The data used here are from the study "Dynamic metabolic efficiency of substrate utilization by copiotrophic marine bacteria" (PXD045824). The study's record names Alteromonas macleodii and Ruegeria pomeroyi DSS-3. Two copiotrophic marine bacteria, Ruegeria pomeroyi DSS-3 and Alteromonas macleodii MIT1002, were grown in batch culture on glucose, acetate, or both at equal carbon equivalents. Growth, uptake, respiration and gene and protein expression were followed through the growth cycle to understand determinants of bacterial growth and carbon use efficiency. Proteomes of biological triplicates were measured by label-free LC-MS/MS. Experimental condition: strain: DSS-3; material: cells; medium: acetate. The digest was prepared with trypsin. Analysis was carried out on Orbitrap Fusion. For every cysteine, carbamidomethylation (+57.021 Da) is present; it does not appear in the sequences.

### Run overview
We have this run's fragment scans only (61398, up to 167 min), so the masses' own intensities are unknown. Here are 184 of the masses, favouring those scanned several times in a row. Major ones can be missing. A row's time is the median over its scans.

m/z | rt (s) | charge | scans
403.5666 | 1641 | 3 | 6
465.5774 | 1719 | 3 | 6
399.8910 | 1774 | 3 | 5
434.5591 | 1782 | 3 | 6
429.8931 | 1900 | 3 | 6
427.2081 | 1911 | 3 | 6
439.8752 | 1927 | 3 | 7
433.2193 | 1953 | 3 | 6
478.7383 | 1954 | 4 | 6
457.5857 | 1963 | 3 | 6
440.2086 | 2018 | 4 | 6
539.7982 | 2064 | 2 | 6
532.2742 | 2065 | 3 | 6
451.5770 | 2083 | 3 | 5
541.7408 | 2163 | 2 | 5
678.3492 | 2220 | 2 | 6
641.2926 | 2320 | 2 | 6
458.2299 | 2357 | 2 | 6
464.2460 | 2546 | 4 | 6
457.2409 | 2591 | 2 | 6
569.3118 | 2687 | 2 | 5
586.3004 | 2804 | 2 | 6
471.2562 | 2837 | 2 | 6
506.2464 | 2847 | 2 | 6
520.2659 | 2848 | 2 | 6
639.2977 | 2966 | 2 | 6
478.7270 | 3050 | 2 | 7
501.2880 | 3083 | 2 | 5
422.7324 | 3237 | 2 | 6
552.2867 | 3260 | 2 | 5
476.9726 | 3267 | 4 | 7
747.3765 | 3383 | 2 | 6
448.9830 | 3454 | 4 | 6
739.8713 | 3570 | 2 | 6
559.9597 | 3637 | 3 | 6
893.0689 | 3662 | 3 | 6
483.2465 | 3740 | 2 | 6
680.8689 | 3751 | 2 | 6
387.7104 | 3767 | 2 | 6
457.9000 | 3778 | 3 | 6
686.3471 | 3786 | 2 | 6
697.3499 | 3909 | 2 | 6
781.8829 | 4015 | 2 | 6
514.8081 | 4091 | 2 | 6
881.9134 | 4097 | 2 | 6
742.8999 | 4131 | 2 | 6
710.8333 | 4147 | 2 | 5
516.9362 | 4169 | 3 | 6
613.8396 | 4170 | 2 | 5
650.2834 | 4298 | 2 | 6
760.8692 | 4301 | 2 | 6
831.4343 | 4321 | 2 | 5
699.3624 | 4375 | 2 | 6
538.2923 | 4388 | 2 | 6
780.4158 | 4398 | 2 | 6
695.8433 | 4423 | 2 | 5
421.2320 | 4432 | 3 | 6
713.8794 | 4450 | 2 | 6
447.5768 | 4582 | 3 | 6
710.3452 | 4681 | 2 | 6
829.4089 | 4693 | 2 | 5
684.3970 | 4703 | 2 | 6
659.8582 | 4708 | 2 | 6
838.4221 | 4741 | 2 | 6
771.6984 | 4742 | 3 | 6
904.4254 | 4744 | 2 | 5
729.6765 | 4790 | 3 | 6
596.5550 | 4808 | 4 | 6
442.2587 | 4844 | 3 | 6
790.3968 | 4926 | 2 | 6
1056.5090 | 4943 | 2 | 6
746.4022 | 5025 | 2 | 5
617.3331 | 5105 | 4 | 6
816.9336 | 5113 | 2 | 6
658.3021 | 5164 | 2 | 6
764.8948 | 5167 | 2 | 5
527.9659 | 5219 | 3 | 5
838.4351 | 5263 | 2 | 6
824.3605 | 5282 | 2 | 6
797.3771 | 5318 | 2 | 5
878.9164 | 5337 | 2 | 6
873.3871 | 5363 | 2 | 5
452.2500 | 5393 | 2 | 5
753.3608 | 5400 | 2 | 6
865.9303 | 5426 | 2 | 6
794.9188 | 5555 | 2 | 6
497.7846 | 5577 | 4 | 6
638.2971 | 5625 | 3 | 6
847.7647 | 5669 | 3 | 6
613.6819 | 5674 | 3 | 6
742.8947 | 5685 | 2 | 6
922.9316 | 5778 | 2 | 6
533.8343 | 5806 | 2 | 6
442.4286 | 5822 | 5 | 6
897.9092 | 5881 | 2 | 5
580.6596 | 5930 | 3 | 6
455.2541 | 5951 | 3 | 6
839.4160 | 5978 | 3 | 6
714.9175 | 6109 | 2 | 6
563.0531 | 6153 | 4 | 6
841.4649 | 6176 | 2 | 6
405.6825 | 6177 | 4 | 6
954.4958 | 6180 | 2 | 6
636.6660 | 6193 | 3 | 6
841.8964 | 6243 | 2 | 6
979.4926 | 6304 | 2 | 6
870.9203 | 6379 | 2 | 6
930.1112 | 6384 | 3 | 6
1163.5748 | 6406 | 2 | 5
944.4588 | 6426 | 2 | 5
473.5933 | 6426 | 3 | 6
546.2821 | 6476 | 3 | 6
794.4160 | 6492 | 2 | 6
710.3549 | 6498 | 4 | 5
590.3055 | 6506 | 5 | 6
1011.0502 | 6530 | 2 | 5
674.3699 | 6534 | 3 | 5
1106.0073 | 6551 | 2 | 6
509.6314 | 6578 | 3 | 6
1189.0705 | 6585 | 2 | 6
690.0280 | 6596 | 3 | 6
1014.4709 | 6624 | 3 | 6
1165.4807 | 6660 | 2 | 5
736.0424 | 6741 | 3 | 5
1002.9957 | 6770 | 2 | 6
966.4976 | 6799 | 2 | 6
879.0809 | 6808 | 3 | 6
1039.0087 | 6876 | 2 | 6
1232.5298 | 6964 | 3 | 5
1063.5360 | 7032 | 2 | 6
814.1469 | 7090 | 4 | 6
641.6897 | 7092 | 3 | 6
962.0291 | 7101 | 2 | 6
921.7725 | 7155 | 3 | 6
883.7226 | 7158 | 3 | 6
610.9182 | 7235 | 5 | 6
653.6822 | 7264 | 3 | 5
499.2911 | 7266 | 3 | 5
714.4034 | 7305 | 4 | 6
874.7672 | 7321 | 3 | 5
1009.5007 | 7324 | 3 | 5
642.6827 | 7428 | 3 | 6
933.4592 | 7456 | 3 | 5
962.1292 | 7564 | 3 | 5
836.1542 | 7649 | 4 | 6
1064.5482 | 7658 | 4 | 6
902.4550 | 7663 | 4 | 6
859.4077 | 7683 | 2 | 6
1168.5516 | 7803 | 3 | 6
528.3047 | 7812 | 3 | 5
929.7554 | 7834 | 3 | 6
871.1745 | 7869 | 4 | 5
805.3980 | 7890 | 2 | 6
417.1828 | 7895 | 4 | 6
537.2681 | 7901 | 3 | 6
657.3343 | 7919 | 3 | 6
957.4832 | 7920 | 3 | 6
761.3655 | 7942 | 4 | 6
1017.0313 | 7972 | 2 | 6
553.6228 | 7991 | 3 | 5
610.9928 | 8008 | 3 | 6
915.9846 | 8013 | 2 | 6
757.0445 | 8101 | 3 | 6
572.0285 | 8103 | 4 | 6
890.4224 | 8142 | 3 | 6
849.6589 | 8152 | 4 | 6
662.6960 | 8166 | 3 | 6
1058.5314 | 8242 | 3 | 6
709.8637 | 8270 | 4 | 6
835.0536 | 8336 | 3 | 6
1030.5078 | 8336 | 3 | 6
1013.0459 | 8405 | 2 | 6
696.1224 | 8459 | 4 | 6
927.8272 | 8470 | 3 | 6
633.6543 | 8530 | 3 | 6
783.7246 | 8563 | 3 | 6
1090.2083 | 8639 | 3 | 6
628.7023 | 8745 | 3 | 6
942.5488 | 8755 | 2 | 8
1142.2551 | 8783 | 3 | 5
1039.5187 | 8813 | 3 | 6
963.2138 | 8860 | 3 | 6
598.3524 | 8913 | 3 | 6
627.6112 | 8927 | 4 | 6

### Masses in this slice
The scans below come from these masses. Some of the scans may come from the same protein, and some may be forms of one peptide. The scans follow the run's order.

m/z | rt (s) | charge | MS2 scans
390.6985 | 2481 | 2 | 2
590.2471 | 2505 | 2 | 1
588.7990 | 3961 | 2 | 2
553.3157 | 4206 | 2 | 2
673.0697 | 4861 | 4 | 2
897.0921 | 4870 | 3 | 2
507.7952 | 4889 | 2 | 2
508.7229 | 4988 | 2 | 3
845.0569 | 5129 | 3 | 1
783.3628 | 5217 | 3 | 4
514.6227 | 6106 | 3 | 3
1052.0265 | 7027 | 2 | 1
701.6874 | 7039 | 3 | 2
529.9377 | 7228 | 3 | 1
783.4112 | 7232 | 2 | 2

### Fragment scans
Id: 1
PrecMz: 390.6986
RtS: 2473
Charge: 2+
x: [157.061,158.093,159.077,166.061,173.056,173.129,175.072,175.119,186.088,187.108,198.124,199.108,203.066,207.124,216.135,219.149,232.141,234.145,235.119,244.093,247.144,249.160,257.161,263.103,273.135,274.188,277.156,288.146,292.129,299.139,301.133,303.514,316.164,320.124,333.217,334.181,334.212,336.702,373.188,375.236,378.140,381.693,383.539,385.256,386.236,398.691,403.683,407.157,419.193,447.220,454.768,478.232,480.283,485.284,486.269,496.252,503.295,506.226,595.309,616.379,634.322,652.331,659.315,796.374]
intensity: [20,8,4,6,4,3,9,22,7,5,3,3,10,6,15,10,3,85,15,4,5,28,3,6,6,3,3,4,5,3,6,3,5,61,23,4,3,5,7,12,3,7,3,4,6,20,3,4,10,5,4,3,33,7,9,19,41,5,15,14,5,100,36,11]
Assignment: GAGDFVSK
Reliability: 0.99
From: Inositol-1-monophosphatase (SPO3012, Q5LP40)
Peak identities: y(2) = 234.15; y(3) = 333.22; y(4) = 480.28; y(5) = 595.31; y(6) = 652.33; b(3) = 186.09; y(2)-H2O = 216.14; y(6)-H2O = 634.32; a(3) = 158.09; prec-H2O^2 = 381.69; internal-AGD = 244.09; internal-GDF = 320.12; internal-GDFV = 419.19

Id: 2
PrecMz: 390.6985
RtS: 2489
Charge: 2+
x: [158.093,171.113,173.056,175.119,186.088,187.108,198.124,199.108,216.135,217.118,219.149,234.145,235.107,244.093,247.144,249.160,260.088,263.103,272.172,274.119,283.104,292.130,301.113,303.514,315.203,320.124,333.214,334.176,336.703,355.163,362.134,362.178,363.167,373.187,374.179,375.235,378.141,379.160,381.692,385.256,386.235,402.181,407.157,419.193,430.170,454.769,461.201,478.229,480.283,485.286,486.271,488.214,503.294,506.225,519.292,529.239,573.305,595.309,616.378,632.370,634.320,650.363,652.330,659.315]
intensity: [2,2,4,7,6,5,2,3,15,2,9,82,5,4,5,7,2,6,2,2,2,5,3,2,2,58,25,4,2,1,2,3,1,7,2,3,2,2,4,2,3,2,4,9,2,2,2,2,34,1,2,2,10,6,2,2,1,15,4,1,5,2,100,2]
Same precursor as scan 1 and at about the same time. The peaks in common include that scan's b(3), y(2), y(3), y(4), y(5) and y(6).
Assignment: GAGDFVSK
Reliability: 0.99
From: Inositol-1-monophosphatase (SPO3012, Q5LP40)
Peak identities: y(2) = 234.15; y(3) = 333.21; y(4) = 480.28; y(5) = 595.31; y(6) = 652.33; b(3) = 186.09; b(4) = 301.11; y(2)-H2O = 216.14; y(2)-NH3 = 217.12; y(3)-H2O = 315.20; y(6)-H2O = 634.32; b(4)-H2O = 283.10; b(5)-H2O = 430.17; b(6)-H2O = 529.24; a(3) = 158.09; prec-H2O^2 = 381.69; internal-GD = 173.06; internal-VS = 187.11; internal-FV-CO = 219.15; internal-DF-CO = 235.11; internal-AGD = 244.09; internal-FV = 247.14; internal-DF = 263.10; internal-GDF = 320.12; internal-FVS = 334.18; internal-GDFV = 419.19

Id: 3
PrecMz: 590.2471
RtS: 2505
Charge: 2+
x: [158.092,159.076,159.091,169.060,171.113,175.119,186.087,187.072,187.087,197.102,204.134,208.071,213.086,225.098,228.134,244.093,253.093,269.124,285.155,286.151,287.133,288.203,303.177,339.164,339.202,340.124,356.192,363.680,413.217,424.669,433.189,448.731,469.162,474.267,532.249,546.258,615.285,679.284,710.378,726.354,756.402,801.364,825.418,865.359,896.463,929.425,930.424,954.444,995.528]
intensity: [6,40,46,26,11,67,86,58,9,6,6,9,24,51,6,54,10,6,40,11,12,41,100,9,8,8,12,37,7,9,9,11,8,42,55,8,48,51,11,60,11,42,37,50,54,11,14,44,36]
Assignment: GEGAWM(ox)NDQR
Reliability: 0.99
From: Inositol-1-monophosphatase (SPO3012, Q5LP40)
Peak identities: y(1) = 175.12; y(2) = 303.18; y(4) = 532.25; y(5) = 679.28; y(6) = 865.36; y(6)^2 = 433.19; b(2) = 187.07; b(3) = 244.09; y(1)-NH3 = 158.09; y(2)-NH3 = 286.15; y(5)-CH4SO = 615.29; y(6)-CH4SO = 801.36; y(6)-NH3^2 = 424.67; y(8)-CH4SO = 929.43; b(2)-H2O = 169.06; a(2) = 159.08; imm. W = 159.09
Apparently also in the isolation window: GQVAVHDGEIR [z=2] - b(2) = 186.09; b(3) = 285.16; y(2) = 288.20; b(4) = 356.19; y(4) = 474.27; y(6) = 726.35; y(7) = 825.42; y(8) = 896.46; y(9) = 995.53

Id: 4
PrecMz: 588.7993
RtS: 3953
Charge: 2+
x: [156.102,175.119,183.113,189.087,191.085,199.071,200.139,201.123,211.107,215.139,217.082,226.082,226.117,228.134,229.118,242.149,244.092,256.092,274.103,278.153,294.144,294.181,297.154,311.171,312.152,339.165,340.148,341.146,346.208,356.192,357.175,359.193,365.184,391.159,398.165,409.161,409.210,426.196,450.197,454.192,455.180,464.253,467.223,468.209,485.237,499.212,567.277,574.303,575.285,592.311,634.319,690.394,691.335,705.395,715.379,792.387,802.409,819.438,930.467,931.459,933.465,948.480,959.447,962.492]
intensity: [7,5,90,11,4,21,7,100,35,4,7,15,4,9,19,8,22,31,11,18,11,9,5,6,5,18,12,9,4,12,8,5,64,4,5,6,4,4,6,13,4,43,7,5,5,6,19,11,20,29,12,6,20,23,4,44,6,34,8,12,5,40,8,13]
Assignment: EVENLQVSMK
Reliability: 0.99
From: Inositol-1-monophosphatase (SPO3012, Q5LP40)
Peak identities: y(2) = 278.15; y(3) = 365.18; y(4) = 464.25; y(5) = 592.31; y(6) = 705.40; y(7) = 819.44; y(8) = 948.48; b(2) = 229.12; y(5)-H2O = 574.30; y(5)-NH3 = 575.29; y(7)-NH3 = 802.41; y(8)-H2O = 930.47; y(8)-NH3 = 931.46; b(2)-H2O = 211.11; b(3)-H2O = 340.15; b(4)-H2O = 454.19; b(4)-NH3 = 455.18; b(5)-H2O = 567.28; a(2) = 201.12; internal-NL-CO = 200.14; internal-EN-H2O = 226.08; internal-NL = 228.13; internal-LQ = 242.15; internal-EN = 244.09; internal-ENL-H2O = 339.17; internal-NLQ = 356.19; internal-ENL = 357.18; internal-ENLQ = 485.24
Apparently also in the isolation window: DTGITGPQDFK [z=2] - b(2) = 217.08; b(3) = 274.10; y(2) = 294.18; y(3) = 409.21; y(5) = 634.32; y(6) = 691.34; y(7) = 792.39; y(9) = 962.49

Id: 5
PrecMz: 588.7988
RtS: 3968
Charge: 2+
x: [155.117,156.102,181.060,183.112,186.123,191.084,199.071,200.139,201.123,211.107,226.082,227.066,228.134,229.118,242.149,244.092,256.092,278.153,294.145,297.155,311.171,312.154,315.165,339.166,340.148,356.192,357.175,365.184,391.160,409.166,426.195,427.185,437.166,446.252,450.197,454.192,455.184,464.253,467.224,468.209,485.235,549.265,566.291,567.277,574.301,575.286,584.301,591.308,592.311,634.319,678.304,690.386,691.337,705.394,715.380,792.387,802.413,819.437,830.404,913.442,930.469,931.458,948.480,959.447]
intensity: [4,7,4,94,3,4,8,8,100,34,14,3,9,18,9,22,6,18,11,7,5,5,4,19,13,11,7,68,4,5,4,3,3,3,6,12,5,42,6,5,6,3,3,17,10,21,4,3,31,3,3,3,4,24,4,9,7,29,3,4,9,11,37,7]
The same precursor as scan 4 and at about the same time. Shared peaks include that scan's b(2), y(2), y(3), y(4), y(5), y(6), y(7) and y(8).
Assignment: EVENLQVSMK
Reliability: 0.99
From: Inositol-1-monophosphatase (SPO3012, Q5LP40)
Peak identities: y(2) = 278.15; y(3) = 365.18; y(4) = 464.25; y(5) = 592.31; y(6) = 705.39; y(7) = 819.44; y(8) = 948.48; b(2) = 229.12; y(5)-H2O = 574.30; y(5)-NH3 = 575.29; y(7)-NH3 = 802.41; y(8)-H2O = 930.47; y(8)-NH3 = 931.46; b(2)-H2O = 211.11; b(3)-H2O = 340.15; b(4)-H2O = 454.19; b(5)-H2O = 567.28; a(2) = 201.12; internal-NL-CO = 200.14; internal-EN-H2O = 226.08; internal-NL = 228.13; internal-LQ = 242.15; internal-EN = 244.09; internal-QVS-H2O = 297.16; internal-QVS = 315.17; internal-ENL-H2O = 339.17; internal-NLQ = 356.19; internal-ENL = 357.18; internal-ENLQ = 485.24

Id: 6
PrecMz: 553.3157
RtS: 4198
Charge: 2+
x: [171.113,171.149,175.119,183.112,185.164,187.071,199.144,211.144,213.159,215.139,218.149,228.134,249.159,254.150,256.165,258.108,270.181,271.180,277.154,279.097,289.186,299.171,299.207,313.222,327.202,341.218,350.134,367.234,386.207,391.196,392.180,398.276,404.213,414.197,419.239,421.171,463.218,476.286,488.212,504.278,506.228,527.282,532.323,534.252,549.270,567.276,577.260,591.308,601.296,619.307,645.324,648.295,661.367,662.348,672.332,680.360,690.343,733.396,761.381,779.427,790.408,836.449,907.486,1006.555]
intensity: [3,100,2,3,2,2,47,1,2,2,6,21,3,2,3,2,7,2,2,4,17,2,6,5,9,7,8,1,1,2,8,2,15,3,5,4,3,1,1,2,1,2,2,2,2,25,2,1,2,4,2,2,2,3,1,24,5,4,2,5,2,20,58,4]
Assignment: VVAGVIYDAAK
Reliability: 0.99
From: Inositol-1-monophosphatase (SPO3012, Q5LP40)
Peak identities: y(2) = 218.15; y(3) = 289.19; y(4) = 404.21; y(5) = 567.28; y(6) = 680.36; y(7) = 779.43; y(8) = 836.45; y(9) = 907.49; y(10) = 1006.56; b(2) = 199.14; b(3) = 270.18; b(4) = 327.20; y(4)-H2O = 386.21; y(5)-H2O = 549.27; y(6)-H2O = 662.35; a(2) = 171.15; a(4) = 299.21; internal-VA = 171.11; internal-VI-CO = 185.16; internal-DA = 187.07; internal-VI = 213.16; internal-VAG = 228.13; internal-IY-CO = 249.16; internal-DAA = 258.11; internal-IY = 277.15; internal-YD = 279.10; internal-AGVI = 341.22; internal-YDA = 350.13; internal-IYD = 392.18; internal-YDAA = 421.17; internal-IYDA = 463.22

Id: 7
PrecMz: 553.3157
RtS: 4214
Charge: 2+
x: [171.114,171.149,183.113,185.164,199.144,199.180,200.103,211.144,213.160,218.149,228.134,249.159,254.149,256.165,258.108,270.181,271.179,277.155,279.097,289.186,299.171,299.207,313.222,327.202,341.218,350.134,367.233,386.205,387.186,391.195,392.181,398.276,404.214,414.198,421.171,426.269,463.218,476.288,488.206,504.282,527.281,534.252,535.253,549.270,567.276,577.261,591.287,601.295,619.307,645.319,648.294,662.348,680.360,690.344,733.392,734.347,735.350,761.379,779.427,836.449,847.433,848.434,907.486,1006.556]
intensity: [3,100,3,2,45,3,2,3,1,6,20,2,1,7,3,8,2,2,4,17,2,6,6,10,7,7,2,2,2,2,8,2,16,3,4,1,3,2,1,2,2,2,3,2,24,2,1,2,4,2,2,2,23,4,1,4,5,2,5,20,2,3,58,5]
The same precursor as scan 6 and at about the same time. The peaks in common include scan 6's y(3), y(4), y(5), y(6), y(7), y(8), y(9) and y(10).
Assignment: VVAGVIYDAAK
Reliability: 0.99
From: Inositol-1-monophosphatase (SPO3012, Q5LP40)
Peak identities: y(2) = 218.15; y(3) = 289.19; y(4) = 404.21; y(5) = 567.28; y(6) = 680.36; y(7) = 779.43; y(8) = 836.45; y(9) = 907.49; y(10) = 1006.56; b(2) = 199.14; b(3) = 270.18; b(4) = 327.20; b(5) = 426.27; y(4)-H2O = 386.21; y(4)-NH3 = 387.19; y(5)-H2O = 549.27; y(6)-H2O = 662.35; a(2) = 171.15; a(4) = 299.21; a(5) = 398.28; internal-VA = 171.11; internal-VI-CO = 185.16; internal-VI = 213.16; internal-VAG = 228.13; internal-IY-CO = 249.16; internal-DAA = 258.11; internal-IY = 277.16; internal-YD = 279.10; internal-AGVI = 341.22; internal-YDA = 350.13; internal-IYD = 392.18; internal-YDAA = 421.17; internal-IYDA = 463.22
Apparently also in the isolation window: AALLAQMQEK [z=2] - b(3) = 256.17; y(4) = 535.25; y(6) = 734.35; y(7) = 847.43

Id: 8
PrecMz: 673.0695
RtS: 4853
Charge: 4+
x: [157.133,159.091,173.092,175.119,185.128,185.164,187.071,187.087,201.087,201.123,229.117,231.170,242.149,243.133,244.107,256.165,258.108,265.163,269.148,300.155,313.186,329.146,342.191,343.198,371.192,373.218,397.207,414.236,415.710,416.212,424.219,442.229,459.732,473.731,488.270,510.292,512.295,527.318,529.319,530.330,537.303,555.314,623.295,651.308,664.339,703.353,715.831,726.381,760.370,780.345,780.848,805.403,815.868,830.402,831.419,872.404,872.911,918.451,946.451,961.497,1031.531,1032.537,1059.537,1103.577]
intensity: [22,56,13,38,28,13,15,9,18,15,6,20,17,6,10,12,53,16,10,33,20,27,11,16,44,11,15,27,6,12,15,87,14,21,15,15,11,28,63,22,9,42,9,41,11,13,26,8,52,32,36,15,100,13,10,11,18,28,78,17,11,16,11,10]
Assignment: NARPTYGWIAEEGGVEEGEDPTRR
Reliability: 0.90
From: Inositol-1-monophosphatase (SPO3012, Q5LP40)
Peak identities: y(1) = 175.12; y(4) = 529.32; y(4)^2 = 265.16; y(7) = 830.40; y(7)^2 = 415.71; y(12)^2 = 651.31; y(13)^2 = 715.83; y(14)^2 = 780.35; y(15)^2 = 815.87; y(16)^2 = 872.40; b(3) = 342.19; b(6) = 703.35; b(7) = 760.37; b(8) = 946.45; b(8)^2 = 473.73; b(9) = 1059.54; y(4)-NH3 = 512.30; a(8) = 918.45; imm. W = 159.09; y(14)^2 iso1 = 780.85; y(16)^2 iso1 = 872.91

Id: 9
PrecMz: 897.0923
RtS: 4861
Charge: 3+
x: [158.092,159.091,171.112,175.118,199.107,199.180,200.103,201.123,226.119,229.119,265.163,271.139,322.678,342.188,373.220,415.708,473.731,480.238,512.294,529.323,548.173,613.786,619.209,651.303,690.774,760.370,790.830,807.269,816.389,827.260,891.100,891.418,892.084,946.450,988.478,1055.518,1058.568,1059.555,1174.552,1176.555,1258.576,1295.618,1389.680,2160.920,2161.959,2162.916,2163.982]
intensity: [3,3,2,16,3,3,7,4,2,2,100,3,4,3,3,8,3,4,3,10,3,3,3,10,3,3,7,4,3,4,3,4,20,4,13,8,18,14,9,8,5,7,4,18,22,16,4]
The same neutral mass as scan 8, at another charge and at about the same time. The peaks in common include scan 8's b(8), b(8)^2, b(9), y(1), y(4), y(4)^2, y(7)^2 and y(12)^2.
Assignment: NARPTYGWIAEEGGVEEGEDPTRR
Reliability: 0.90
From: Inositol-1-monophosphatase (SPO3012, Q5LP40)
Peak identities: y(1) = 175.12; y(4) = 529.32; y(4)^2 = 265.16; y(5)^2 = 322.68; y(7)^2 = 415.71; y(8)^2 = 480.24; y(12)^2 = 651.30; y(21)^2 = 1174.55; b(3) = 342.19; b(7) = 760.37; b(8) = 946.45; b(8)^2 = 473.73; b(9) = 1059.56; b(20) = 2160.92; y(4)-NH3 = 512.29; y(11)-H2O^2 = 613.79; a(2) = 158.09; prec-H2O^3 = 891.10; prec-NH3^3 = 891.42; internal-PT-CO = 171.11; internal-PT = 199.11; internal-VE-CO = 201.12; internal-VE = 229.12; imm. W = 159.09

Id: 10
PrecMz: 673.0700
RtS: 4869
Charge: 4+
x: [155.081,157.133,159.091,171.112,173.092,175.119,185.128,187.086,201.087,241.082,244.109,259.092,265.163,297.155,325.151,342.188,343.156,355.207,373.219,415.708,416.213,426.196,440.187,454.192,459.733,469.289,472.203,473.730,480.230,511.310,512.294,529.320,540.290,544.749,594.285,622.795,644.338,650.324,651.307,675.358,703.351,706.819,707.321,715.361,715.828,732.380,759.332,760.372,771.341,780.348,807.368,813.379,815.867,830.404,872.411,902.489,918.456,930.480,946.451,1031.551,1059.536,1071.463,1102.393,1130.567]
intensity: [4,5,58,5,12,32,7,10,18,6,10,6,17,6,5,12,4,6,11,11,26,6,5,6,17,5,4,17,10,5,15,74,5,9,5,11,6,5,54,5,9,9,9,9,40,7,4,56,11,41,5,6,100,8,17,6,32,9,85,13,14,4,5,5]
Same precursor as scan 8 and at about the same time. The peaks in common include that scan's y(4)^2, y(7), y(7)^2, y(12)^2, y(13)^2, y(14)^2, y(15)^2 and y(16)^2.
Assignment: NARPTYGWIAEEGGVEEGEDPTRR
Reliability: 0.99
From: Inositol-1-monophosphatase (SPO3012, Q5LP40)
Peak identities: y(1) = 175.12; y(4) = 529.32; y(4)^2 = 265.16; y(7) = 830.40; y(7)^2 = 415.71; y(8)^2 = 480.23; y(9)^2 = 544.75; y(10)^2 = 594.29; y(11)^2 = 622.80; y(12)^2 = 651.31; y(13)^2 = 715.83; y(14)^2 = 780.35; y(15)^2 = 815.87; y(16)^2 = 872.41; b(3) = 342.19; b(5) = 540.29; b(6) = 703.35; b(7) = 760.37; b(8) = 946.45; b(8)^2 = 473.73; b(9) = 1059.54; b(10) = 1130.57; y(4)-H2O = 511.31; y(4)-NH3 = 512.29; y(7)-NH3 = 813.38; y(9)-NH3 = 1071.46; y(13)-H2O^2 = 706.82; y(13)-NH3^2 = 707.32; y(14)-H2O^2 = 771.34; a(6) = 675.36; a(7) = 732.38; a(8) = 918.46; internal-IA-CO = 157.13; internal-AE-CO = 173.09; internal-IA = 185.13; internal-AE = 201.09; internal-EE-H2O = 241.08; internal-GW = 244.11; internal-EE = 259.09; internal-RPT = 355.21; imm. W = 159.09
Apparently also in the isolation window: SGHGTPIPMTSHPCGPLSGVAEVPGDK [z=4] - y(4) = 416.21; b(5) = 440.19; b(7) = 650.32; y(7) = 715.36

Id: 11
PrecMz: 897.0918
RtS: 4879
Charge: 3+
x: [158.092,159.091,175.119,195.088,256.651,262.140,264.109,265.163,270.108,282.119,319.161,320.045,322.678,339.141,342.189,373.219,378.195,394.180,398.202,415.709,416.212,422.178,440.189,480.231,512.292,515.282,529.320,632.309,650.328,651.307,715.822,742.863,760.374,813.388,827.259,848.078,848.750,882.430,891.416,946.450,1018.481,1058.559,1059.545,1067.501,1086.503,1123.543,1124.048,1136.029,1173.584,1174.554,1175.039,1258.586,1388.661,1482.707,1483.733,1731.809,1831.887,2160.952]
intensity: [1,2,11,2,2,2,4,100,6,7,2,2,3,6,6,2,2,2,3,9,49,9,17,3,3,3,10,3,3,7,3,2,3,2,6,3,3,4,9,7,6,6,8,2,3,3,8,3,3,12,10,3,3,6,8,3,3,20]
Same precursor as scan 9 and at about the same time. The peaks in common include scan 9's y(1), y(4), y(4)^2, y(5)^2, y(7)^2, y(8)^2, y(12)^2 and y(21)^2.
Assignment: NARPTYGWIAEEGGVEEGEDPTRR
Reliability: 0.90
From: Inositol-1-monophosphatase (SPO3012, Q5LP40)
Peak identities: y(1) = 175.12; y(4) = 529.32; y(4)^2 = 265.16; y(5)^2 = 322.68; y(7)^2 = 415.71; y(8)^2 = 480.23; y(12)^2 = 651.31; y(13)^2 = 715.82; y(21)^2 = 1174.55; b(3) = 342.19; b(7) = 760.37; b(8) = 946.45; b(9) = 1059.55; b(12) = 1388.66; b(20) = 2160.95; y(4)-NH3 = 512.29; y(4)-NH3^2 = 256.65; y(6)-H2O^2 = 378.20; y(7)-NH3 = 813.39; a(2) = 158.09; prec-NH3^3 = 891.42; imm. W = 159.09

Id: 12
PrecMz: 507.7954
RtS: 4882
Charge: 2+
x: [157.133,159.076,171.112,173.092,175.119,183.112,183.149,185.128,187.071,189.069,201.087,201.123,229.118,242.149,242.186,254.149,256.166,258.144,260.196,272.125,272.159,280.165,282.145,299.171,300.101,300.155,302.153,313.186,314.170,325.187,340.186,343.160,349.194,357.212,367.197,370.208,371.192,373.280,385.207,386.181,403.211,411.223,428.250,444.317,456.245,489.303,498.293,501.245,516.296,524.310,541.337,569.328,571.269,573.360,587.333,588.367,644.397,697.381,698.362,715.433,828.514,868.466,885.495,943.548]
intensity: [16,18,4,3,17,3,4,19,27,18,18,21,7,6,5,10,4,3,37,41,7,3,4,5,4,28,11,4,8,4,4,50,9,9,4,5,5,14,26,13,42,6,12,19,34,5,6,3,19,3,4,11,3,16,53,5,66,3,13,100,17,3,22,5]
Assignment: ADIAAEAILK
Reliability: 0.99
From: Inositol-1-monophosphatase (SPO3012, Q5LP40)
Peak identities: y(2) = 260.20; y(3) = 373.28; y(4) = 444.32; y(5) = 573.36; y(6) = 644.40; y(7) = 715.43; y(8) = 828.51; y(9) = 943.55; b(2) = 187.07; b(3) = 300.16; b(4) = 371.19; b(6) = 571.27; y(2)-H2O = 242.19; b(3)-H2O = 282.15; a(2) = 159.08; a(3) = 272.16; internal-IAA = 256.17; internal-AAE = 272.13; internal-EAI = 314.17; internal-AAEA = 343.16; internal-IAAE = 385.21

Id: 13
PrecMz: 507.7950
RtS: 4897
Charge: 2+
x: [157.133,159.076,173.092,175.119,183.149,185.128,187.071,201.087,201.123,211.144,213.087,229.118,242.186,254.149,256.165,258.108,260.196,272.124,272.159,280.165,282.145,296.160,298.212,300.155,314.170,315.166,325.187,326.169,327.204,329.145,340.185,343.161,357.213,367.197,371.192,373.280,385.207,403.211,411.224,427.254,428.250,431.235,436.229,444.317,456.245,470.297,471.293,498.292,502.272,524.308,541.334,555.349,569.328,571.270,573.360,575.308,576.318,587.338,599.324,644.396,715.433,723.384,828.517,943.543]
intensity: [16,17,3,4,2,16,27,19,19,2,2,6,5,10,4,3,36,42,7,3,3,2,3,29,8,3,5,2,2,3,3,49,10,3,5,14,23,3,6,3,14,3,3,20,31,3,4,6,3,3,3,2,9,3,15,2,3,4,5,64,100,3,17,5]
Same precursor as scan 12 and at about the same time. Recurring here: that scan's y(2), y(3), y(4), y(5), y(6), y(7), y(8) and y(9).
Assignment: ADIAAEAILK
Reliability: 0.99
From: Inositol-1-monophosphatase (SPO3012, Q5LP40)
Peak identities: y(2) = 260.20; y(3) = 373.28; y(4) = 444.32; y(5) = 573.36; y(6) = 644.40; y(7) = 715.43; y(8) = 828.52; y(9) = 943.54; b(2) = 187.07; b(3) = 300.16; b(4) = 371.19; b(6) = 571.27; y(2)-H2O = 242.19; y(5)-H2O = 555.35; b(3)-H2O = 282.15; a(2) = 159.08; a(3) = 272.16; internal-IA-CO = 157.13; internal-AE-CO = 173.09; internal-IA = 185.13; internal-AE = 201.09; internal-DI-CO = 201.12; internal-DI = 229.12; internal-IAA = 256.17; internal-AAE = 272.12; internal-EAI-H2O = 296.16; internal-AIL = 298.21; internal-EAI = 314.17; internal-AAEA = 343.16; internal-IAAE = 385.21; internal-EAIL = 427.25

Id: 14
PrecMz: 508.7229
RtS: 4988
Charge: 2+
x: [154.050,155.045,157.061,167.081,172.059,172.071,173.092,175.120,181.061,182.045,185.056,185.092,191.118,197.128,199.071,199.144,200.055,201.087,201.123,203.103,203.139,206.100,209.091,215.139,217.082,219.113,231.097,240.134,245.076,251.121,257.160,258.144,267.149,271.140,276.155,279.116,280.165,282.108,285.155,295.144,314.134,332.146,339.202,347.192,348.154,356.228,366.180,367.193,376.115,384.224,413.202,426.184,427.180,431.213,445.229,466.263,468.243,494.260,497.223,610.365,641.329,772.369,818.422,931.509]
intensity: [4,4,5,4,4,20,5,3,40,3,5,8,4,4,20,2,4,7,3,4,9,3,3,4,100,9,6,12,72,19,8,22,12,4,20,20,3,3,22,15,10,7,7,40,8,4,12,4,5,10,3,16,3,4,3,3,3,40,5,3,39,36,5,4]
Assignment: DEMFFAEK
Reliability: 0.99
From: Inositol-1-monophosphatase (SPO3012, Q5LP40)
Peak identities: y(2) = 276.16; y(3) = 347.19; y(4) = 494.26; y(5) = 641.33; y(6) = 772.37; b(2) = 245.08; b(3) = 376.12; y(2)-H2O = 258.14; a(2) = 217.08; internal-AE-CO = 173.09; internal-FA-CO = 191.12; internal-AE = 201.09; internal-FA = 219.11; internal-MF-CO = 251.12; internal-FF-CO = 267.15; internal-MF = 279.12; internal-FF = 295.14; internal-FAE = 348.15; internal-FFA = 366.18; internal-MFF = 426.18; internal-MFFA = 497.22

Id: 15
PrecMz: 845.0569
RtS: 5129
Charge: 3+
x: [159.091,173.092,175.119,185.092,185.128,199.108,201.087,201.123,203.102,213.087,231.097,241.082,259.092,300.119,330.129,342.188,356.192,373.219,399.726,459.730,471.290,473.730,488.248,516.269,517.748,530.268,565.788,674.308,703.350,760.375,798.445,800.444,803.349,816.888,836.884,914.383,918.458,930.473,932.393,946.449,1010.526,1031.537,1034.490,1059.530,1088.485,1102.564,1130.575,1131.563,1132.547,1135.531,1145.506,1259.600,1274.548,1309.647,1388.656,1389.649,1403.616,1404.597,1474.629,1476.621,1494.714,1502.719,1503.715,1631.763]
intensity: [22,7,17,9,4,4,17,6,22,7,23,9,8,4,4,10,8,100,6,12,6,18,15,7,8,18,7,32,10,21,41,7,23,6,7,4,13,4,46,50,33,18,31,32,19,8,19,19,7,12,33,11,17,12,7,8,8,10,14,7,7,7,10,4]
Relative to scan 8, the neutral mass is about 156.10 Da lighter. Recurring here: that scan's b(3), b(6), b(7), b(8), b(8)^2, b(9) and y(1). Moved by the same mass: that scan's y(4) to 373.22 (y(3) here), y(7) to 674.31 (y(6) here).
Assignment: NARPTYGWIAEEGGVEEGEDPTR
Reliability: 0.99
From: Inositol-1-monophosphatase (SPO3012, Q5LP40)
Peak identities: y(1) = 175.12; y(3) = 373.22; y(4) = 488.25; y(6) = 674.31; y(7) = 803.35; y(8) = 932.39; y(10) = 1088.49; y(11) = 1145.51; y(12) = 1274.55; y(14) = 1474.63; b(3) = 342.19; b(6) = 703.35; b(7) = 760.38; b(8) = 946.45; b(8)^2 = 473.73; b(9) = 1059.53; b(9)^2 = 530.27; b(10) = 1130.58; b(10)^2 = 565.79; b(11) = 1259.60; b(12) = 1388.66; b(14) = 1502.72; y(3)-NH3 = 356.19; y(8)-H2O = 914.38; a(8) = 918.46; a(9) = 1031.54; internal-AE-CO = 173.09; internal-DP-CO = 185.09; internal-IA = 185.13; internal-PT = 199.11; internal-AE = 201.09; internal-DP = 213.09; internal-EE-CO = 231.10; internal-EE-H2O = 241.08; internal-EE = 259.09; internal-AEE = 330.13; imm. W = 159.09; b(12) iso1 = 1389.65; b(14) iso1 = 1503.72

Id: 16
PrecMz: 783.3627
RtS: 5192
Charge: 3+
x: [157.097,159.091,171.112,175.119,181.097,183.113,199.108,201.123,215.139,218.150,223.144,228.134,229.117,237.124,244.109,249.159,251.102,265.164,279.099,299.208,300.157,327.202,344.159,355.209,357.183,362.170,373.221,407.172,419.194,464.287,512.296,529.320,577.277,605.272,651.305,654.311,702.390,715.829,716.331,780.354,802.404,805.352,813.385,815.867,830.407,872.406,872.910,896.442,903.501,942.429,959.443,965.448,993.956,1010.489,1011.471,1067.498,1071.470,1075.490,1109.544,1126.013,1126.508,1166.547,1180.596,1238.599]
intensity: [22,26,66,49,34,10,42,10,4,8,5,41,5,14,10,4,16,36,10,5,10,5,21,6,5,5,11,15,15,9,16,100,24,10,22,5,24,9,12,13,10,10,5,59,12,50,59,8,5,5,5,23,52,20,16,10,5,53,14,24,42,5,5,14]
Compared with scan 8, this peptide measures about 341.18 Da lighter. Recurring here: that scan's y(4), y(4)^2, y(7), y(12)^2, y(13)^2, y(14)^2, y(15)^2 and y(16)^2. Moved by the same mass: scan 8's b(6) to 362.17 (b(3) here), b(7) to 419.19 (b(4) here), b(8) to 605.27 (b(5) here).
Assignment: PTYGWIAEEGGVEEGEDPTRR
Reliability: 0.99
From: Inositol-1-monophosphatase (SPO3012, Q5LP40)
Peak identities: y(1) = 175.12; y(4) = 529.32; y(4)^2 = 265.16; y(7) = 830.41; y(12)^2 = 651.31; y(13)^2 = 715.83; y(14)^2 = 780.35; y(15)^2 = 815.87; y(16)^2 = 872.41; y(17)^2 = 965.45; y(18)^2 = 993.96; y(19)^2 = 1075.49; y(20)^2 = 1126.01; b(2) = 199.11; b(3) = 362.17; b(4) = 419.19; b(5) = 605.27; y(4)-NH3 = 512.30; y(7)-NH3 = 813.39; y(8)-NH3 = 942.43; y(9)-NH3 = 1071.47; b(2)-H2O = 181.10; b(3)-H2O = 344.16; a(2) = 171.11; a(5) = 577.28; internal-GV = 157.10; internal-VE-CO = 201.12; internal-VE = 229.12; internal-GW = 244.11; internal-PTR = 355.21; internal-YGW = 407.17; imm. W = 159.09; y(13)^2 iso1 = 716.33; y(16)^2 iso1 = 872.91; y(20)^2 iso1 = 1126.51

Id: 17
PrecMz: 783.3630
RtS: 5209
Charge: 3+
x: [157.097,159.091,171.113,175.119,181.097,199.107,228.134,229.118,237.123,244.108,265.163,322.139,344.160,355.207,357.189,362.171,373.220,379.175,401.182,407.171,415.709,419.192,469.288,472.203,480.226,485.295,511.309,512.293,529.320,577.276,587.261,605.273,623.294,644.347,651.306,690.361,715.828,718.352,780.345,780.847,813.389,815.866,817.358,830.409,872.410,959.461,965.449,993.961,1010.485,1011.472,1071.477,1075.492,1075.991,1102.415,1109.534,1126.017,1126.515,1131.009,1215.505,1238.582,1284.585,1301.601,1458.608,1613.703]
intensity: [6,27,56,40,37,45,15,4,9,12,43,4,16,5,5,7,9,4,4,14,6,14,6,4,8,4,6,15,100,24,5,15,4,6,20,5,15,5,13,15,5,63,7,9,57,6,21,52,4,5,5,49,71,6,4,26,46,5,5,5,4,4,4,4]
Same precursor as scan 16 and at about the same time. Shared peaks include that scan's y(13)^2, y(14)^2, y(15)^2, y(16)^2, y(17)^2, y(18)^2, y(19)^2 and y(20)^2.
Assignment: PTYGWIAEEGGVEEGEDPTRR
Reliability: 0.99
From: Inositol-1-monophosphatase (SPO3012, Q5LP40)
Peak identities: y(1) = 175.12; y(4) = 529.32; y(4)^2 = 265.16; y(5) = 644.35; y(7) = 830.41; y(7)^2 = 415.71; y(8) = 959.46; y(8)^2 = 480.23; y(12) = 1301.60; y(12)^2 = 651.31; y(13)^2 = 715.83; y(14)^2 = 780.35; y(15)^2 = 815.87; y(16)^2 = 872.41; y(17)^2 = 965.45; y(18)^2 = 993.96; y(19)^2 = 1075.49; y(20)^2 = 1126.02; b(2) = 199.11; b(3) = 362.17; b(4) = 419.19; b(5) = 605.27; b(6) = 718.35; y(4)-H2O = 511.31; y(4)-NH3 = 512.29; y(7)-NH3 = 813.39; y(9)-NH3 = 1071.48; y(12)-NH3 = 1284.59; y(15)-NH3 = 1613.70; b(2)-H2O = 181.10; b(3)-H2O = 344.16; b(4)-H2O = 401.18; b(5)-H2O = 587.26; a(2) = 171.11; a(5) = 577.28; a(6) = 690.36; internal-GV = 157.10; internal-VE = 229.12; internal-GW = 244.11; internal-TYG = 322.14; internal-PTR = 355.21; internal-GWI = 357.19; internal-YGW = 407.17; imm. W = 159.09; y(14)^2 iso1 = 780.85; y(19)^2 iso1 = 1075.99; y(20)^2 iso1 = 1126.52

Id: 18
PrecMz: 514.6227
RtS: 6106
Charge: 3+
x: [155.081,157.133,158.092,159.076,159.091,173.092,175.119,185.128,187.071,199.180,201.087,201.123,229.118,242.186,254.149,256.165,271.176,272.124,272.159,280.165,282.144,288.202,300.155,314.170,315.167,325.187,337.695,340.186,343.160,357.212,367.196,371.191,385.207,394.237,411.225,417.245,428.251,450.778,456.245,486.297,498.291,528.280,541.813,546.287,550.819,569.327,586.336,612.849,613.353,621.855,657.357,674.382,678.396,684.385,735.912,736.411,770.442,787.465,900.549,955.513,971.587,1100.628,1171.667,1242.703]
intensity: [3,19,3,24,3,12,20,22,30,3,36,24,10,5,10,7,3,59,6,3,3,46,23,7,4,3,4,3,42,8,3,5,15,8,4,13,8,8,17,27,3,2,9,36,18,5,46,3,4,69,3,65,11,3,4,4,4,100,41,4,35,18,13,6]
Relative to scan 12, this peptide measures about 527.27 Da heavier. Recurring here: scan 12's b(2), b(3) and b(4). Shifted by that mass: scan 12's y(2) to 787.47 (y(6) here), y(3) to 900.55 (y(7) here), y(4) to 971.59 (y(8) here), y(5) to 1100.63 (y(9) here), y(6) to 1171.67 (y(10) here).
Assignment: ADIAAEAILKEELR
Reliability: 0.99
From: Inositol-1-monophosphatase (SPO3012, Q5LP40)
Peak identities: y(1) = 175.12; y(2) = 288.20; y(3) = 417.25; y(4) = 546.29; y(5) = 674.38; y(5)^2 = 337.70; y(6) = 787.47; y(6)^2 = 394.24; y(7) = 900.55; y(7)^2 = 450.78; y(8) = 971.59; y(8)^2 = 486.30; y(9) = 1100.63; y(9)^2 = 550.82; y(10) = 1171.67; y(10)^2 = 586.34; y(11) = 1242.70; y(11)^2 = 621.86; y(12)^2 = 678.40; y(13)^2 = 735.91; b(2) = 187.07; b(3) = 300.16; b(4) = 371.19; y(1)-NH3 = 158.09; y(2)-NH3 = 271.18; y(4)-H2O = 528.28; y(5)-NH3 = 657.36; y(6)-NH3 = 770.44; y(9)-H2O^2 = 541.81; y(11)-H2O^2 = 612.85; b(3)-H2O = 282.14; a(2) = 159.08; a(3) = 272.16; internal-IA-CO = 157.13; internal-AE-CO = 173.09; internal-IA = 185.13; internal-AE = 201.09; internal-DI-CO = 201.12; internal-DI = 229.12; internal-LK = 242.19; internal-IAA = 256.17; internal-AAE = 272.12; internal-EAI = 314.17; internal-AAEA = 343.16; internal-IAAE = 385.21; y(11)-H2O^2 iso1 = 613.35; y(13)^2 iso1 = 736.41

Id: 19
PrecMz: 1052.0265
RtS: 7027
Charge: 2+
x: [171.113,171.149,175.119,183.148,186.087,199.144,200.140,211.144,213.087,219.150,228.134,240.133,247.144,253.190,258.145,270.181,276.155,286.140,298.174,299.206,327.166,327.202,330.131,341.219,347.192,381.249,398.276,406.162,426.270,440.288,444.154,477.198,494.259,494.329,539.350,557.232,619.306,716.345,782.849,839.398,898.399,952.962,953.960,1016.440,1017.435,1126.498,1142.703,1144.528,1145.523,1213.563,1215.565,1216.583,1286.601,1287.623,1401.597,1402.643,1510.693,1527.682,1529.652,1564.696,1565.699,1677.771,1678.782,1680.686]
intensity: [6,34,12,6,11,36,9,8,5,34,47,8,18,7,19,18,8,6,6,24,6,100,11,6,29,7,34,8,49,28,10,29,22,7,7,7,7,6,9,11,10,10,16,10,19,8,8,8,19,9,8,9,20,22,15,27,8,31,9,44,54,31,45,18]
Relative to scan 6, this peptide measures about 997.42 Da heavier. Shared peaks include that scan's b(2), b(3) and b(4). Shifted by that mass: that scan's y(2) to 1215.57 (y(10) here), y(3) to 1286.60 (y(11) here), y(5) to 1564.70 (y(13) here), y(6) to 1677.77 (y(14) here).
Assignment: VVAGVIYDAAKDEMFFAEK
Reliability: 0.99
From: Inositol-1-monophosphatase (SPO3012, Q5LP40)
Peak identities: y(2) = 276.16; y(3) = 347.19; y(4) = 494.26; y(8) = 1016.44; y(9) = 1144.53; y(10) = 1215.57; y(11) = 1286.60; y(13) = 1564.70; y(13)^2 = 782.85; y(14) = 1677.77; y(14)^2 = 839.40; y(17)^2 = 952.96; b(2) = 199.14; b(3) = 270.18; b(4) = 327.20; b(5) = 426.27; b(6) = 539.35; y(2)-H2O = 258.15; a(2) = 171.15; a(4) = 299.21; a(5) = 398.28; internal-VA = 171.11; internal-AK = 200.14; internal-VAG = 228.13; internal-AGVI = 341.22; y(13) iso1 = 1565.70; y(14) iso1 = 1678.78

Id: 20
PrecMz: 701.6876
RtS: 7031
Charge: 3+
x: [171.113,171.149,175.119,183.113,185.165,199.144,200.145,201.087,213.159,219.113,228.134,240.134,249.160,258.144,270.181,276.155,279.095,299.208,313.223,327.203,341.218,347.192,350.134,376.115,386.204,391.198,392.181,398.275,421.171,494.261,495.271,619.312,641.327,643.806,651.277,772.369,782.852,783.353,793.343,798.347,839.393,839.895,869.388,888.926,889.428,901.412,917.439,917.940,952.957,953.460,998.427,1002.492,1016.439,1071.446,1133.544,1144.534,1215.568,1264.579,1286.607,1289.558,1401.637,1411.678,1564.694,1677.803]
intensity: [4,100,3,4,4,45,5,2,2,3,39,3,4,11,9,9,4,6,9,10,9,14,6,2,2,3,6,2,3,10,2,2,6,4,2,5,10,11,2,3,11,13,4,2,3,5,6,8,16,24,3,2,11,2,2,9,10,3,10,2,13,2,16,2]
The same neutral mass as scan 19, in a different charge state and at about the same time. The peaks in common include that scan's y(8), y(9), y(10), y(11), y(13), y(13)^2, y(14)^2 and y(17)^2.
Assignment: VVAGVIYDAAKDEMFFAEK
Reliability: 0.99
From: Inositol-1-monophosphatase (SPO3012, Q5LP40)
Peak identities: y(2) = 276.16; y(3) = 347.19; y(4) = 494.26; y(5) = 641.33; y(6) = 772.37; y(7) = 901.41; y(8) = 1016.44; y(9) = 1144.53; y(10) = 1215.57; y(11) = 1286.61; y(11)^2 = 643.81; y(12) = 1401.64; y(13) = 1564.69; y(13)^2 = 782.85; y(14)^2 = 839.39; y(15)^2 = 888.93; y(16)^2 = 917.44; y(17)^2 = 952.96; y(18)^2 = 1002.49; b(2) = 199.14; b(3) = 270.18; b(4) = 327.20; y(2)-H2O = 258.14; y(8)-H2O = 998.43; a(2) = 171.15; a(4) = 299.21; internal-VA = 171.11; internal-VI-CO = 185.17; internal-AE = 201.09; internal-VI = 213.16; internal-FA = 219.11; internal-VAG = 228.13; internal-YD = 279.10; internal-AGVI = 341.22; internal-YDA = 350.13; internal-DEM = 376.12; internal-DAAK = 386.20; internal-IYD = 392.18; internal-YDAA = 421.17; b(2) iso1 = 200.15; y(13)^2 iso1 = 783.35; y(14)^2 iso1 = 839.90; y(15)^2 iso1 = 889.43; y(16)^2 iso1 = 917.94; y(17)^2 iso1 = 953.46

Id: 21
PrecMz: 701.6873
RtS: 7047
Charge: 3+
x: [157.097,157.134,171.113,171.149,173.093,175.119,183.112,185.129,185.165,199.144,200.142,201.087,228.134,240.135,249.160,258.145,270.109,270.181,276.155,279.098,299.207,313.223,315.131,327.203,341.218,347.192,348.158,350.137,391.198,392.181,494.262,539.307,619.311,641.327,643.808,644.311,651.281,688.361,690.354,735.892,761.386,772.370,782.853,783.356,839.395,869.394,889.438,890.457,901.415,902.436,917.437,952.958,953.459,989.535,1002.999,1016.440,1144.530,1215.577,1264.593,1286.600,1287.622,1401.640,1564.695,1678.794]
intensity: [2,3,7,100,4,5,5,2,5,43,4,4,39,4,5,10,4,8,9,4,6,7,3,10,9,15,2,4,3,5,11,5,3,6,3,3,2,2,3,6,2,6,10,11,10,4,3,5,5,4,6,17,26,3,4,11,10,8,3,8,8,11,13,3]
Same precursor as scan 20 and at about the same time. The peaks in common include scan 20's y(11), y(11)^2, y(12), y(13), y(13)^2, y(14)^2, y(16)^2 and y(17)^2.
Assignment: VVAGVIYDAAKDEMFFAEK
Reliability: 0.99
From: Inositol-1-monophosphatase (SPO3012, Q5LP40)
Peak identities: y(2) = 276.16; y(3) = 347.19; y(4) = 494.26; y(5) = 641.33; y(6) = 772.37; y(7) = 901.42; y(8) = 1016.44; y(9) = 1144.53; y(10) = 1215.58; y(11) = 1286.60; y(11)^2 = 643.81; y(12) = 1401.64; y(13) = 1564.70; y(13)^2 = 782.85; y(14)^2 = 839.40; y(16)^2 = 917.44; y(17)^2 = 952.96; b(2) = 199.14; b(3) = 270.18; b(4) = 327.20; y(2)-H2O = 258.15; a(2) = 171.15; a(4) = 299.21; internal-GV = 157.10; internal-VA = 171.11; internal-AE-CO = 173.09; internal-AE = 201.09; internal-VAG = 228.13; internal-YD = 279.10; internal-AGVI = 341.22; internal-FAE = 348.16; internal-YDA = 350.14; internal-IYD = 392.18; y(11)^2 iso1 = 644.31; y(13)^2 iso1 = 783.36; y(17)^2 iso1 = 953.46

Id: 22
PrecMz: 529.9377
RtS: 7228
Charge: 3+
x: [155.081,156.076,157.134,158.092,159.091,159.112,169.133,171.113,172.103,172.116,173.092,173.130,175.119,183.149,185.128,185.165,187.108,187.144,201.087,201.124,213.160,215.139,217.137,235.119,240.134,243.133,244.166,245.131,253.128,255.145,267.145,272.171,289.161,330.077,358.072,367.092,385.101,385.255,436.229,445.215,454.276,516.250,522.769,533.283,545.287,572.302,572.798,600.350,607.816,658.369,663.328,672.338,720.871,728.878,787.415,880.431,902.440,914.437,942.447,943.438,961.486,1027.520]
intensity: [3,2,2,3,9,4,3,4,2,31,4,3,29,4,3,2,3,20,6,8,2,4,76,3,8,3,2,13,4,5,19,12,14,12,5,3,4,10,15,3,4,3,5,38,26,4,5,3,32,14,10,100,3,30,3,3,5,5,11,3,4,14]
Assignment: unknown

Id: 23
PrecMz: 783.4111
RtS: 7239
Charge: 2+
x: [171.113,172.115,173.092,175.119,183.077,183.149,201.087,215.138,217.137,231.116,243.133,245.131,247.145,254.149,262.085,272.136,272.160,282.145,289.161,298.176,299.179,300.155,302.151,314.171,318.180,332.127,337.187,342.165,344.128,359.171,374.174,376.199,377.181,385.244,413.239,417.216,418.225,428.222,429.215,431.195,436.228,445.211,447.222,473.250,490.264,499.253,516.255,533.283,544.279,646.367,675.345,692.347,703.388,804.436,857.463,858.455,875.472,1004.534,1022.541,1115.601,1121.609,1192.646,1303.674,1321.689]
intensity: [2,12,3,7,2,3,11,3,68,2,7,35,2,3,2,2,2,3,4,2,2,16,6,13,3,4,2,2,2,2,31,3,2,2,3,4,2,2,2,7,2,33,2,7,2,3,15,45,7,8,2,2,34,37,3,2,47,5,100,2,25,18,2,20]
Assignment: MIEAVFATGLPFGGR
Reliability: 0.99
From: Inositol-1-monophosphatase (SPO3012, Q5LP40)
Peak identities: y(1) = 175.12; y(3) = 289.16; y(4) = 436.23; y(5) = 533.28; y(6) = 646.37; y(7) = 703.39; y(8) = 804.44; y(9) = 875.47; y(10) = 1022.54; y(11) = 1121.61; y(12) = 1192.65; y(13) = 1321.69; b(2) = 245.13; b(3) = 374.17; b(4) = 445.21; b(5) = 544.28; y(3)-NH3 = 272.14; y(5)-NH3 = 516.26; y(9)-H2O = 857.46; y(10)-H2O = 1004.53; y(13)-H2O = 1303.67; a(2) = 217.14; a(4) = 417.22; internal-AV = 171.11; internal-AT = 173.09; internal-EA-H2O = 183.08; internal-EA = 201.09; internal-IE-CO = 215.14; internal-IE = 243.13; internal-VF = 247.15; internal-TGL-H2O = 254.15; internal-TGL = 272.16; internal-EAV-H2O = 282.15; internal-EAV = 300.16; internal-PFG = 302.15; internal-IEA = 314.17; internal-AVF = 318.18; internal-PFGG = 359.17; internal-FATG = 377.18; internal-IEAV = 413.24; internal-EAVF = 447.22

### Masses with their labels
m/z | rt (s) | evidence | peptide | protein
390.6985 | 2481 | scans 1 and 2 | GAGDFVSK | Inositol-1-monophosphatase (Q5LP40)
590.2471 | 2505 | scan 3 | GEGAWM(ox)NDQR | Inositol-1-monophosphatase (Q5LP40)
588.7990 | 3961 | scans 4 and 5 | EVENLQVSMK | Inositol-1-monophosphatase (Q5LP40)
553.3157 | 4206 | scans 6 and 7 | VVAGVIYDAAK | Inositol-1-monophosphatase (Q5LP40)
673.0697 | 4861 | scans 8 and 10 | NARPTYGWIAEEGGVEEGEDPTRR | Inositol-1-monophosphatase (Q5LP40)
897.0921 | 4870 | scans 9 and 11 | NARPTYGWIAEEGGVEEGEDPTRR | Inositol-1-monophosphatase (Q5LP40)
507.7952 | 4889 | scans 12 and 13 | ADIAAEAILK | Inositol-1-monophosphatase (Q5LP40)
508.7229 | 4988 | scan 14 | DEMFFAEK | Inositol-1-monophosphatase (Q5LP40)
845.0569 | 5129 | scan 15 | NARPTYGWIAEEGGVEEGEDPTR | Inositol-1-monophosphatase (Q5LP40)
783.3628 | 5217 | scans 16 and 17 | PTYGWIAEEGGVEEGEDPTRR | Inositol-1-monophosphatase (Q5LP40)
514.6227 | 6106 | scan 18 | ADIAAEAILKEELR | Inositol-1-monophosphatase (Q5LP40)
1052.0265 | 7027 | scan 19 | VVAGVIYDAAKDEMFFAEK | Inositol-1-monophosphatase (Q5LP40)
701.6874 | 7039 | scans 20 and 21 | VVAGVIYDAAKDEMFFAEK | Inositol-1-monophosphatase (Q5LP40)
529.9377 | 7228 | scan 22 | unassigned | -
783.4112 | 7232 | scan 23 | MIEAVFATGLPFGGR | Inositol-1-monophosphatase (Q5LP40)

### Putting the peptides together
- Scans 1, 2, 3, 4, 5, 6, 7, 8, 9, 10, 11, 12, 13, 14, 15, 16, 17, 18, 19, 20, 21 and 23: 12 peptides of Inositol-1-monophosphatase (SPO3012, Q5LP40). These scans cover residues 27-82, 113-141 and 150-164 of its 261 residues.